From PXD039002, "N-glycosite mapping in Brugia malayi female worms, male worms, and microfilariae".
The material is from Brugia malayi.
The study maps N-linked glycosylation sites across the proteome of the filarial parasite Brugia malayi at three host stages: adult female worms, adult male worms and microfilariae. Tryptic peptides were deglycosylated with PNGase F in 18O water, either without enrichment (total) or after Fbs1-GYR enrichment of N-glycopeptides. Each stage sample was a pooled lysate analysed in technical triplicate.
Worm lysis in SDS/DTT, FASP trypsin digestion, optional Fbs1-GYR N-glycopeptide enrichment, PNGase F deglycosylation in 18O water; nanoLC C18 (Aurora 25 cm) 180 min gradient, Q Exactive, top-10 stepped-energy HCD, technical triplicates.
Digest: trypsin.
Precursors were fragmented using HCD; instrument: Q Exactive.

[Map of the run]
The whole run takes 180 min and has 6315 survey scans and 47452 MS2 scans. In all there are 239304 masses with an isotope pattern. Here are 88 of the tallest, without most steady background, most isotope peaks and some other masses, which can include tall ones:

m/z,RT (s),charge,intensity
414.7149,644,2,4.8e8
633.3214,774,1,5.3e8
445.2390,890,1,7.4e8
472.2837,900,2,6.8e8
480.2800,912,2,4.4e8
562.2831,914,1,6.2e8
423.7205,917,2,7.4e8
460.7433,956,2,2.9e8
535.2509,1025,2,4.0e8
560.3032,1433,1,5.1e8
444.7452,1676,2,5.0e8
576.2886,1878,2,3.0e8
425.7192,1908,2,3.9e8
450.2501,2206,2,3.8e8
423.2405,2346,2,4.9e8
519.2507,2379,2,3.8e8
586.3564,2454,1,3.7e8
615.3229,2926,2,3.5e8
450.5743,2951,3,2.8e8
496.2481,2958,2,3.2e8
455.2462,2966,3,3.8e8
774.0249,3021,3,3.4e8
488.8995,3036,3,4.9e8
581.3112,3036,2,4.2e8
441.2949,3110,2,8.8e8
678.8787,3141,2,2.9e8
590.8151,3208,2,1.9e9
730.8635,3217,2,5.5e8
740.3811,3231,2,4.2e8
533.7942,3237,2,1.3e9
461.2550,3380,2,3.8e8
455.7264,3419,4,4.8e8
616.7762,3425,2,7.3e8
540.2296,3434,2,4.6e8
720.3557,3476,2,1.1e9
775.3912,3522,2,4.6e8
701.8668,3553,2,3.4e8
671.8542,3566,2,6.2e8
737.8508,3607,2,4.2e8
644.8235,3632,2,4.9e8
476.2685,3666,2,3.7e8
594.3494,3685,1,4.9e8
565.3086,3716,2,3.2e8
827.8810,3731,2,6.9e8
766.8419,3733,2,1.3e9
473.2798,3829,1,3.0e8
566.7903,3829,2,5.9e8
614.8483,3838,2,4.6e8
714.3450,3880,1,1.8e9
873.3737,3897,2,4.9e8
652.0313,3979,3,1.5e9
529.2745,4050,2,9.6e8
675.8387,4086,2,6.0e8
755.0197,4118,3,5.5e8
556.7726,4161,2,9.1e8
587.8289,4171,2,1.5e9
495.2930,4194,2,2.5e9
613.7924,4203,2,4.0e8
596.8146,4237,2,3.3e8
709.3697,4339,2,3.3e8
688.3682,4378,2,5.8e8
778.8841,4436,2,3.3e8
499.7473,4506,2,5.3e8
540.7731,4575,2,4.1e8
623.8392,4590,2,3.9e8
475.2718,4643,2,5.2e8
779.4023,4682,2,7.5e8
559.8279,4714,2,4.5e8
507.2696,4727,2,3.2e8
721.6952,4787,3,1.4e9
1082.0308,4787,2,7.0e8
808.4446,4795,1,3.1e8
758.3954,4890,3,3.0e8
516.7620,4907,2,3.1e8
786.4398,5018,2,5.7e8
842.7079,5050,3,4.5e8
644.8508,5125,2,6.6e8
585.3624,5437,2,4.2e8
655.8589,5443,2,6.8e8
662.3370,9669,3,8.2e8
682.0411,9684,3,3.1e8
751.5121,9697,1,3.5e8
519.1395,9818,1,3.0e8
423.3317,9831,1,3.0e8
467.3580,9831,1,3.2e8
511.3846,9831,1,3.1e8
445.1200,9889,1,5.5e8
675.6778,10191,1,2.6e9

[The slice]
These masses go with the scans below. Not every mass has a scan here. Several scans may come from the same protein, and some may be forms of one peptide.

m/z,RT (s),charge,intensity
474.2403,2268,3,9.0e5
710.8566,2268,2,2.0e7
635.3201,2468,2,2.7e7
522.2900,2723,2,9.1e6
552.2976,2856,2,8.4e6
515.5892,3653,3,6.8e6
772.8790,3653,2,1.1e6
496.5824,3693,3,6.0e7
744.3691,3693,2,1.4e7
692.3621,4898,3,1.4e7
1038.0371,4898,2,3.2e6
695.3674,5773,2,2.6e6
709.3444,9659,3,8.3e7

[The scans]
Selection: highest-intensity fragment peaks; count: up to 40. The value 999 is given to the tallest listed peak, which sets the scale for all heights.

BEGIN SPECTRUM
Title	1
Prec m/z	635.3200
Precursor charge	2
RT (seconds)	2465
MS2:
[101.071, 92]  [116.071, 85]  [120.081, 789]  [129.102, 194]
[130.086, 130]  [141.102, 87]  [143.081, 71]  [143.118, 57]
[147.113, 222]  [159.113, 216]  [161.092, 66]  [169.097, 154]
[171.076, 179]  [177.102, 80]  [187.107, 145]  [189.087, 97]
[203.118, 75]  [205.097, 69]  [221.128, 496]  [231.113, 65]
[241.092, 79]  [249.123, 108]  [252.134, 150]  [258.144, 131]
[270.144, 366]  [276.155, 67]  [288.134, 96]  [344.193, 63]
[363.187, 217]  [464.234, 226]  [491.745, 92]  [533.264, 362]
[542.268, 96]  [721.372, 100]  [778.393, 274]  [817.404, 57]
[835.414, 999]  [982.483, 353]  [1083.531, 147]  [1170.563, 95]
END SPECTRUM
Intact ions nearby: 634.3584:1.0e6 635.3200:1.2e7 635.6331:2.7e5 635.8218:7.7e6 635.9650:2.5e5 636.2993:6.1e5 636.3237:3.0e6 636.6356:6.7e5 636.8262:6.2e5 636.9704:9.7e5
Annotation: 147.113 = y1 +K, 276.155 = y2 +E, 363.187 = y3 +S, 464.234 = y4 +T, 721.372 = y7 +SGL, 778.393 = y8 +G, 835.414 = y9 +G, 982.483 = y10 +F, 491.745 = y10 2+, 1083.531 = y11 +T, 542.268 = y11 2+, 1170.563 = y12 +S, 187.107 = b2 +VS, 129.102 = y1-H2O, 130.086 = y1-NH3, 258.144 = y2-H2O, 817.404 = y9-H2O, 533.264 = y11-H2O 2+, 169.097 = b2-H2O, 270.144 = b3-H2O, 159.113 = a2, 161.092 = ST-CO internal, 171.076 = ST-H2O internal, 177.102 = FG-CO internal, 189.087 = ST internal, 205.097 = FG internal, 221.128 = TF-CO internal, 231.113 = TF-H2O internal, 249.123 = TF internal, 120.081 = F immonium
Top candidate: VSTFGGSGLTSEK
Match probability: 99%
Source protein: Multifunctional fusion protein (Bma-alh-6, A0A0J9Y7J2)

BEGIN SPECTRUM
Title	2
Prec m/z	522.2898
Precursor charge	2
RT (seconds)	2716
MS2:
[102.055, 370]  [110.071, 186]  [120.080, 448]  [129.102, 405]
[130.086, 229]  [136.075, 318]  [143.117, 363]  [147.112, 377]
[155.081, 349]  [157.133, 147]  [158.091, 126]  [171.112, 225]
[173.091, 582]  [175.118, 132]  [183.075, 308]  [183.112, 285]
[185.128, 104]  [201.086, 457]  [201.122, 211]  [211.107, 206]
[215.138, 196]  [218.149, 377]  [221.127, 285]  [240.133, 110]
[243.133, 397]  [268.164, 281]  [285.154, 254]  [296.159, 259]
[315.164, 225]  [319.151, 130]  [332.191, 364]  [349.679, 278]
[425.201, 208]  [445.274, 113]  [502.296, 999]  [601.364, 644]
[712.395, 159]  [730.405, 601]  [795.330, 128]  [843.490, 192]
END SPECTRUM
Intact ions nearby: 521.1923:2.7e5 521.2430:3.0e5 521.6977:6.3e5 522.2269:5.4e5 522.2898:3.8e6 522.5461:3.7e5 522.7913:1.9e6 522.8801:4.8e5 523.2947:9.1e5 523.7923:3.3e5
Annotation: 147.112 = y1 +K, 218.149 = y2 +A, 332.191 = y3 +N, 445.274 = y4 +L, 502.296 = y5 +G, 601.364 = y6 +V, 730.405 = y7 +E, 843.490 = y8 +I, 201.086 = b2 +EA, 129.102 = y1-H2O, 130.086 = y1-NH3, 201.122 = y2-NH3, 315.164 = y3-NH3, 183.075 = b2-H2O, 296.159 = b3-H2O, 425.201 = b4-H2O, 102.055 = a1, 173.091 = a2, 143.117 = GL-CO internal, 157.133 = AI-CO internal, 171.112 = GL internal, 185.128 = AI internal, 215.138 = IE-CO internal, 243.133 = IE internal, 285.154 = GLN internal
Top candidate: EAIEVGLNAK
Match probability: 99%
Source protein: Multifunctional fusion protein (Bma-alh-6, A0A0J9Y7J2)

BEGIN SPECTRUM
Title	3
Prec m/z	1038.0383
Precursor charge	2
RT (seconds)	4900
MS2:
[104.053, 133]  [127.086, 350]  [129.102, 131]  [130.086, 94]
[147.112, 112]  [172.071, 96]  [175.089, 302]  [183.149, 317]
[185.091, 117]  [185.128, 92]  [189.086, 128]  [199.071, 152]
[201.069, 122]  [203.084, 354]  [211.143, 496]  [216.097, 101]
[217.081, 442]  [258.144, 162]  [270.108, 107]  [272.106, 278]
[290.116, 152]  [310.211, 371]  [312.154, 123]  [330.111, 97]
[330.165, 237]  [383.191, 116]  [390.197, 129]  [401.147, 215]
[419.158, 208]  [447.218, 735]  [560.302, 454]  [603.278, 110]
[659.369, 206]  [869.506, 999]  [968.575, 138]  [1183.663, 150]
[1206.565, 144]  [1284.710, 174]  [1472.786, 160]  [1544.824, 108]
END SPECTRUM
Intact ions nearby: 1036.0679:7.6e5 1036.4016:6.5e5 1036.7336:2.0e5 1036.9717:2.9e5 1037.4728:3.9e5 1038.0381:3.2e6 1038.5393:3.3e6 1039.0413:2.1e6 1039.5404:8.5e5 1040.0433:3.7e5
Annotation: 147.112 = y1 +K, 390.197 = y3 +NE, 447.218 = y4 +G, 560.302 = y5 +I, 659.369 = y6 +V, 869.506 = y8 +PL, 968.575 = y9 +V, 1183.663 = y11 +TN, 1284.710 = y12 +T, 1472.786 = y14 +ST, 203.084 = b2 +AM, 290.116 = b3 +S, 419.158 = b4 +E, 603.278 = b6 +IA, 1206.565 = b12, 129.102 = y1-H2O, 130.086 = y1-NH3, 258.144 = y2-H2O, 272.106 = b3-H2O, 401.147 = b4-H2O, 175.089 = a2, 172.071 = GN internal, 183.149 = PL-CO internal, 185.128 = IA internal, 189.086 = ST internal, 199.071 = SE-H2O internal, 211.143 = PL internal, 216.097 = TN internal, 217.081 = SE internal, 310.211 = VPL internal, 312.154 = SEI-H2O internal, 330.165 = SEI internal, 104.053 = M immonium
Top candidate: AMSEIASTTTNVPLVIGNEK
Match probability: 99%
Source protein: Multifunctional fusion protein (Bma-alh-6, A0A0J9Y7J2)

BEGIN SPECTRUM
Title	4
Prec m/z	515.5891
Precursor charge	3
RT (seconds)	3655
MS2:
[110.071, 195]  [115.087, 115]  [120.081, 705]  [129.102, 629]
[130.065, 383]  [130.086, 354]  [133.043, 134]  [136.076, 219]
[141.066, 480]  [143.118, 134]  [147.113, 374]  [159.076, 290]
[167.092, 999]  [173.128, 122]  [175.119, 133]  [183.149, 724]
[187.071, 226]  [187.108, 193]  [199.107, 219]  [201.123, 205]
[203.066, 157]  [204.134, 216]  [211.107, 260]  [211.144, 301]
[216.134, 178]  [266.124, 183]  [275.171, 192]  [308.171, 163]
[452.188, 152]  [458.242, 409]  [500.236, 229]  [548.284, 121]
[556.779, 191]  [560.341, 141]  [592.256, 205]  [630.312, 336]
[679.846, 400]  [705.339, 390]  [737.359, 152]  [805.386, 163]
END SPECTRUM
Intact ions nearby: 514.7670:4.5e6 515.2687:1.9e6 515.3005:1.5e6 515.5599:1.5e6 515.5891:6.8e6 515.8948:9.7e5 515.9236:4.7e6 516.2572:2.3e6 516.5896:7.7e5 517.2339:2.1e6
Annotation: 147.113 = y1 +K, 204.134 = y2 +G, 275.171 = y3 +A, 548.284 = y5 +LC(+57.02), 805.386 = y8 +AAD, 500.236 = y9 2+ +H(+57.02), 556.779 = y10 2+ +L, 630.312 = y11 2+ +F, 679.846 = y12 2+ +V, 737.359 = y13 2+ +D, 187.071 = b2 +AD, 129.102 = y1-H2O, 130.086 = y1-NH3, 187.108 = y2-NH3, 159.076 = a2, 452.188 = H(+57.02)AAD internal, 110.071 = H immonium, 120.081 = F immonium, 133.043 = C(cam) immonium
Top candidate: ADVFLH(+57.02)AADLC(+57.02)AGK
Match probability: 90%
Source protein: Multifunctional fusion protein (Bma-alh-6, A0A0J9Y7J2)

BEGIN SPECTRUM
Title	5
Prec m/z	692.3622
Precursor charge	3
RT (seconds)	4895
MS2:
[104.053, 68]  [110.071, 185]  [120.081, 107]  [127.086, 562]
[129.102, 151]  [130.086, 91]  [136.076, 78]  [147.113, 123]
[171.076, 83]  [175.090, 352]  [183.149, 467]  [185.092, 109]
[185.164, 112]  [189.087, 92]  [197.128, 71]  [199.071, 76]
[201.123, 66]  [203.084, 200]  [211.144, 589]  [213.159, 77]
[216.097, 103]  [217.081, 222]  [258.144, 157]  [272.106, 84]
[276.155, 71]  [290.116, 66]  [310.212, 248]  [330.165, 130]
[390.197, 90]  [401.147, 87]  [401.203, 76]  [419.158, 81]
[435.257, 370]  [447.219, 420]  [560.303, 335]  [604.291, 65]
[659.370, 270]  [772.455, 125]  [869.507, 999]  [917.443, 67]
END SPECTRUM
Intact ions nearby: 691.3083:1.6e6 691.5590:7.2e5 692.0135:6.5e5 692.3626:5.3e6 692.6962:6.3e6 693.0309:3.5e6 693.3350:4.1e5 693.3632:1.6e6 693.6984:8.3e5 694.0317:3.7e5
The same neutral mass as scan 3, in a different charge state and at about the same time. The peaks in common include scan 3's b3, b4, y1, y3, y4, y5, y6 and y8.
Annotation: 147.113 = y1 +K, 276.155 = y2 +E, 390.197 = y3 +N, 447.219 = y4 +G, 560.303 = y5 +I, 659.370 = y6 +V, 772.455 = y7 +L, 869.507 = y8 +P, 435.257 = y8 2+, 203.084 = b2 +AM, 290.116 = b3 +S, 419.158 = b4 +E, 129.102 = y1-H2O, 130.086 = y1-NH3, 258.144 = y2-H2O, 272.106 = b3-H2O, 401.147 = b4-H2O, 175.090 = a2, 171.076 = ST-H2O internal, 183.149 = PL-CO internal, 185.164 = LV-CO internal, 189.087 = ST internal, 197.128 = VP internal, 199.071 = SE-H2O internal, 211.144 = PL internal, 213.159 = LV internal, 216.097 = TN internal, 217.081 = SE internal, 310.212 = VPL internal, 330.165 = SEI internal, 401.203 = SEIA internal, 104.053 = M immonium
Top candidate: AMSEIASTTTNVPLVIGNEK
Match probability: 99%
Source protein: Multifunctional fusion protein (Bma-alh-6, A0A0J9Y7J2)

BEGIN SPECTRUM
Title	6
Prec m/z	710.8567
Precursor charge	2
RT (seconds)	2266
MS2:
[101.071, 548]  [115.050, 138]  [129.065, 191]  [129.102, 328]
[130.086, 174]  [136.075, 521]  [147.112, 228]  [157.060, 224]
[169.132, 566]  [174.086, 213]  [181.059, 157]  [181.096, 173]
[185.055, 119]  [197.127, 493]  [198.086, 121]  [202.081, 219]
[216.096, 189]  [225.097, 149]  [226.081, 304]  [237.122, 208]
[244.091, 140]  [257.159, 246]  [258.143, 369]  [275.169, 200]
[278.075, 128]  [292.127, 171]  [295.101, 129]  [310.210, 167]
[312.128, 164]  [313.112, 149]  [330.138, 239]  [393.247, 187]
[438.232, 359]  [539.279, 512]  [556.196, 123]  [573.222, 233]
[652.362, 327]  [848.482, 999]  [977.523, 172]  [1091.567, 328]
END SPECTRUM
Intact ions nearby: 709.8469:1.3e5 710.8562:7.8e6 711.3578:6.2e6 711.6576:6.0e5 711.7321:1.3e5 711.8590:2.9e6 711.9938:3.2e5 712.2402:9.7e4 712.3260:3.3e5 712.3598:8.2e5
Annotation: 147.112 = y1 +K, 275.169 = y2 +Q, 438.232 = y3 +Y, 539.279 = y4 +T, 652.362 = y5 +L, 848.482 = y7 +PV, 977.523 = y8 +E, 1091.567 = y9 +N, 202.081 = b2 +NS, 330.138 = b3 +Q, 573.222 = b5 +NE, 129.102 = y1-H2O, 130.086 = y1-NH3, 257.159 = y2-H2O, 258.143 = y2-NH3, 185.055 = b2-NH3, 312.128 = b3-H2O, 313.112 = b3-NH3, 556.196 = b5-NH3, 174.086 = a2, 169.132 = PV-CO internal, 197.127 = PV internal, 198.086 = SQ-H2O internal, 216.096 = SQ internal, 226.081 = NE-H2O internal, 244.091 = NE internal, 292.127 = YQ internal, 310.210 = PVL internal, 101.071 = Q immonium, 136.075 = Y immonium
Top candidate: NSQNEPVLTYQK
Match probability: 99%
Source protein: Multifunctional fusion protein (Bma-alh-6, A0A0J9Y7J2)

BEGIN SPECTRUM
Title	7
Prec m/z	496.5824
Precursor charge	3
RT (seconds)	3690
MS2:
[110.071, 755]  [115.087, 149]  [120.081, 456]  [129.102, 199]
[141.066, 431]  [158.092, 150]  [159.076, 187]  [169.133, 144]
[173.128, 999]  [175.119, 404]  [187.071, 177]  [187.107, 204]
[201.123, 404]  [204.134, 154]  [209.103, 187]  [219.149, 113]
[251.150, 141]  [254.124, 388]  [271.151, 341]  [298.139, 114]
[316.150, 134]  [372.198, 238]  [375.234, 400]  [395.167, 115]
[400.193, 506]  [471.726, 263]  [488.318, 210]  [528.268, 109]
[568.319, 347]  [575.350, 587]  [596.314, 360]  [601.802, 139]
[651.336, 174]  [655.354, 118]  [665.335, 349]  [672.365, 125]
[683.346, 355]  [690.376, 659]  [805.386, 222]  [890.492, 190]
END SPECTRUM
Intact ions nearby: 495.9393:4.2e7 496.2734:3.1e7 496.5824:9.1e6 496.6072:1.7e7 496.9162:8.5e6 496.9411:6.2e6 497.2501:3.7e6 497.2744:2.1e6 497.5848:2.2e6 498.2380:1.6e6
Relative to scan 4, the neutral mass is about 57.02 Da lighter. Recurring here: scan 4's b2, y2 and y8. Moved by the same mass, divided by the ion's charge: scan 4's y9 2+ to 471.726, y10 2+ to 528.268, y11 2+ to 601.802, y12 2+ to 651.336.
Annotation: 204.134 = y2 +GK, 805.386 = y8, 471.726 = y9 2+ +H, 528.268 = y10 2+ +L, 601.802 = y11 2+ +F, 651.336 = y12 2+ +V, 187.071 = b2 +AD, 683.346 = b6, 129.102 = y1-H2O, 187.107 = y2-NH3, 665.335 = b6-H2O, 159.076 = a2, 655.354 = a6, 395.167 = HAAD internal, 110.071 = H immonium, 120.081 = F immonium
Top candidate: ADVFLHAADLC(+57.02)AGK
Match probability: 90%
Source protein: Multifunctional fusion protein (Bma-alh-6, A0A0J9Y7J2)
Looks chimeric with: NREPVSLDSLSIR, 3+, precursor 495.94. Ions: 175.119 = y1, 271.151 = b2, 375.234 = y3, 400.193 = b3, 488.318 = y4, 575.350 = y5, 596.314 = b5, 690.376 = y6, 890.492 = y8

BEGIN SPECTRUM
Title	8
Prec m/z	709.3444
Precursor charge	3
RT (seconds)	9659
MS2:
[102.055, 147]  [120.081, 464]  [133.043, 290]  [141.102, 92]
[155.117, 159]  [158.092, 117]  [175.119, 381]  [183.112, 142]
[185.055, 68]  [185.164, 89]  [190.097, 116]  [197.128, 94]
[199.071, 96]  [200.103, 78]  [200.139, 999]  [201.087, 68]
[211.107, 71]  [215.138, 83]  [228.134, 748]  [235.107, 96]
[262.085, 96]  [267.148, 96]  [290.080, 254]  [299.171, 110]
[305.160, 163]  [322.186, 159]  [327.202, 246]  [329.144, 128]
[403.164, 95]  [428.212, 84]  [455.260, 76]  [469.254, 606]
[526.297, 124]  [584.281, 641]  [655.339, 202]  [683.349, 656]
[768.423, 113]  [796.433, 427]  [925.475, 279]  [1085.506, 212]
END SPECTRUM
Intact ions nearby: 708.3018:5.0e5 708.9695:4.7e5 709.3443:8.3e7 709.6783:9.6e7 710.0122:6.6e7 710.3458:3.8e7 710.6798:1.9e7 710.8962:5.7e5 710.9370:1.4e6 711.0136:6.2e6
Annotation: 175.119 = y1 +R, 322.186 = y2 +F, 469.254 = y3 +F, 584.281 = y4 +D, 683.349 = y5 +V, 796.433 = y6 +L, 925.475 = y7 +E, 1085.506 = y8 +C(+57.02), 228.134 = b2 +NI, 327.202 = b3 +V, 455.260 = b4 +Q, 526.297 = b5 +A, 655.339 = b6 +E, 768.423 = b7 +I, 158.092 = y1-NH3, 305.160 = y2-NH3, 211.107 = b2-NH3, 200.139 = a2, 200.103 = QA internal, 201.087 = AE internal, 262.085 = C(+57.02)E-CO internal, 290.080 = C(+57.02)E internal, 299.171 = VQA internal, 329.144 = QAE internal, 403.164 = C(+57.02)EL internal, 428.212 = VQAE internal, 102.055 = E immonium, 120.081 = F immonium, 133.043 = C(cam) immonium
Top candidate: NIVQAEIDSAC(+57.02)ELVDFFR
Match probability: 99%
Source protein: Multifunctional fusion protein (Bma-alh-6, A0A0J9Y7J2)

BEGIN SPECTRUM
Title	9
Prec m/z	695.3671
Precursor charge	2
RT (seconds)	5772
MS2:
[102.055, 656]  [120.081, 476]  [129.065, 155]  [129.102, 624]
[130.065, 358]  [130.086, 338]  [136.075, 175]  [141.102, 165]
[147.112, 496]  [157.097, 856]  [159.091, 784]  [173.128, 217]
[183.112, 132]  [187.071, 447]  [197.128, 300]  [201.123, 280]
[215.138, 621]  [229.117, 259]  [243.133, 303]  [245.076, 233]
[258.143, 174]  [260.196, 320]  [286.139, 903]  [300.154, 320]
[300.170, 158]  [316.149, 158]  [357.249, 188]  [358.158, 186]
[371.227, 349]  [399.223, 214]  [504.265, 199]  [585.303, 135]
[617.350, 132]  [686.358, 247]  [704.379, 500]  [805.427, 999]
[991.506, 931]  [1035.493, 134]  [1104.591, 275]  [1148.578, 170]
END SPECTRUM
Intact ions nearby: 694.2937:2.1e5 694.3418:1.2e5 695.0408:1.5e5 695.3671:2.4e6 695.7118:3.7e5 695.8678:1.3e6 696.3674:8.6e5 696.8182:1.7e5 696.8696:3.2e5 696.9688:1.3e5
Annotation: 147.112 = y1 +K, 260.196 = y2 +L, 504.265 = y4 +DE, 617.350 = y5 +L, 704.379 = y6 +S, 805.427 = y7 +T, 991.506 = y8 +W, 1104.591 = y9 +L, 157.097 = b2 +VG, 286.139 = b3 +E, 399.223 = b4 +L, 585.303 = b5 +W, 130.086 = y1-NH3, 371.227 = y3-H2O, 129.102 = a2, 258.143 = a3, 173.128 = SL-CO internal, 183.112 = SL-H2O internal, 187.071 = GE internal, 201.123 = SL internal, 215.138 = EL-CO internal, 229.117 = LD internal, 243.133 = EL internal, 245.076 = DE internal, 300.154 = GEL internal, 300.170 = LW internal, 316.149 = SLD internal, 358.158 = LDE internal, 102.055 = E immonium, 159.091 = W immonium
Top candidate: VGELWTSLDELK
Match probability: 99%
Source protein: BMA-MDT-28 (Bma-mdt-28, A0A0H5SDU5)

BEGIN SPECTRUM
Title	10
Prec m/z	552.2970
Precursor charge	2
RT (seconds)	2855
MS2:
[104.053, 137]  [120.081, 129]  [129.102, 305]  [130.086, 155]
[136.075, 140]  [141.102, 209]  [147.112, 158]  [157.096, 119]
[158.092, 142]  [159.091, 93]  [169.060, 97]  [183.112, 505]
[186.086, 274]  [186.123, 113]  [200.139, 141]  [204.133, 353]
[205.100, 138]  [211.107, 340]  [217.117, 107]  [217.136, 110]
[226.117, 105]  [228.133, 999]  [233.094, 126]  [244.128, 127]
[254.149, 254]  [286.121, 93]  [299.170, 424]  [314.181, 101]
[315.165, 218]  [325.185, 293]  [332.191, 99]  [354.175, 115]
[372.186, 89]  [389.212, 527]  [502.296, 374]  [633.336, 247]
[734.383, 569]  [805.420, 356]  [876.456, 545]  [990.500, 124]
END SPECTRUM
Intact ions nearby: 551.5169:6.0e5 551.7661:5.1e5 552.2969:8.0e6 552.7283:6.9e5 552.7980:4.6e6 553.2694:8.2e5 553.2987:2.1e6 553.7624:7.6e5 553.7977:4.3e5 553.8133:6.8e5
Annotation: 147.112 = y1 +K, 204.133 = y2 +G, 332.191 = y3 +Q, 389.212 = y4 +G, 502.296 = y5 +L, 633.336 = y6 +M, 734.383 = y7 +T, 805.420 = y8 +A, 876.456 = y9 +A, 990.500 = y10 +N, 228.133 = b2 +LN, 299.170 = b3 +A, 129.102 = y1-H2O, 130.086 = y1-NH3, 186.123 = y2-H2O, 314.181 = y3-H2O, 315.165 = y3-NH3, 372.186 = y4-NH3, 211.107 = b2-NH3, 200.139 = a2, 158.092 = NA-CO internal, 186.086 = NA internal, 205.100 = TM-CO internal, 226.117 = AAT-H2O internal, 233.094 = TM internal, 244.128 = AAT internal, 104.053 = M immonium
Top candidate: LNAATMLGQGK
Match probability: 99%
Source protein: Multifunctional fusion protein (Bma-alh-6, A0A0J9Y7J2)

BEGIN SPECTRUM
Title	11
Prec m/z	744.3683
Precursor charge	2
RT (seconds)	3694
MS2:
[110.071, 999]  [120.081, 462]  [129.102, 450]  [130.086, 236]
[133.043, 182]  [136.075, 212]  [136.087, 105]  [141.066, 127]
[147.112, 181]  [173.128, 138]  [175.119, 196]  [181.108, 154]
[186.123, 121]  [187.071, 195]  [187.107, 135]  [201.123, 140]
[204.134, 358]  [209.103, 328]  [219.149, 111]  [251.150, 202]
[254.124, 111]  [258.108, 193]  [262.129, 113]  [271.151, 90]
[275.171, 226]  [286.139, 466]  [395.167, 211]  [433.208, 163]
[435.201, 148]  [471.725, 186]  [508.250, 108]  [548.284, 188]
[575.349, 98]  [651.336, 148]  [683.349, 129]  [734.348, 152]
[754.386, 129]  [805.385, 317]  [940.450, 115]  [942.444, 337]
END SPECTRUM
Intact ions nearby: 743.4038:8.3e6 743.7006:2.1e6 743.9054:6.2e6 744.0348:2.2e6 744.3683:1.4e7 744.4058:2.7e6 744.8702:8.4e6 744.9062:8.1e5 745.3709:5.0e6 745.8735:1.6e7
Same neutral mass as scan 7, in a different charge state and at about the same time. The peaks in common include that scan's b2, b6, y2, y8, y9 2+ and y12 2+.
Annotation: 147.112 = y1 +K, 204.134 = y2 +G, 275.171 = y3 +A, 435.201 = y4 +C(+57.02), 548.284 = y5 +L, 734.348 = y7 +AD, 805.385 = y8 +A, 942.444 = y9 +H, 471.725 = y9 2+, 651.336 = y12 2+ +VFL, 187.071 = b2 +AD, 286.139 = b3 +V, 433.208 = b4 +F, 683.349 = b6 +LH, 754.386 = b7 +A, 940.450 = b9 +AD, 129.102 = y1-H2O, 130.086 = y1-NH3, 186.123 = y2-H2O, 187.107 = y2-NH3, 181.108 = HA-CO internal, 209.103 = HA internal, 251.150 = LH internal, 258.108 = AAD internal, 395.167 = HAAD internal, 110.071 = H immonium, 120.081 = F immonium, 133.043 = C(cam) immonium
Top candidate: ADVFLHAADLC(+57.02)AGK
Match probability: 99%
Source protein: Multifunctional fusion protein (Bma-alh-6, A0A0J9Y7J2)

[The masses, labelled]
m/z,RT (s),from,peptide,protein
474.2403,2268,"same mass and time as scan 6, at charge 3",NSQNEPVLTYQK,Bma-alh-6
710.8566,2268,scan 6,NSQNEPVLTYQK,Bma-alh-6
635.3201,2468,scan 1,VSTFGGSGLTSEK,Bma-alh-6
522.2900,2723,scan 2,EAIEVGLNAK,Bma-alh-6
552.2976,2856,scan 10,LNAATMLGQGK,Bma-alh-6
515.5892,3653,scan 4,ADVFLH(+57.02)AADLC(+57.02)AGK,Bma-alh-6
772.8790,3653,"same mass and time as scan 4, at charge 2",ADVFLH(+57.02)AADLC(+57.02)AGK,Bma-alh-6
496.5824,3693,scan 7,ADVFLHAADLC(+57.02)AGK,Bma-alh-6
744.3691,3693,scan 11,ADVFLHAADLC(+57.02)AGK,Bma-alh-6
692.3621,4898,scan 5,AMSEIASTTTNVPLVIGNEK,Bma-alh-6
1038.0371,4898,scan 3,AMSEIASTTTNVPLVIGNEK,Bma-alh-6
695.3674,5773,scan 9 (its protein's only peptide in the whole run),VGELWTSLDELK,Bma-mdt-28 (rests on one peptide)
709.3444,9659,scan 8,NIVQAEIDSAC(+57.02)ELVDFFR,Bma-alh-6

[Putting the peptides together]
- Scans 1, 2, 3, 4, 5, 6, 7, 8, 10 and 11: 7 peptides of Multifunctional fusion protein (Bma-alh-6, A0A0J9Y7J2). These scans cover residues 22-34, 38-49, 60-79, 111-120, 132-145 and 150-178 of its 570 residues.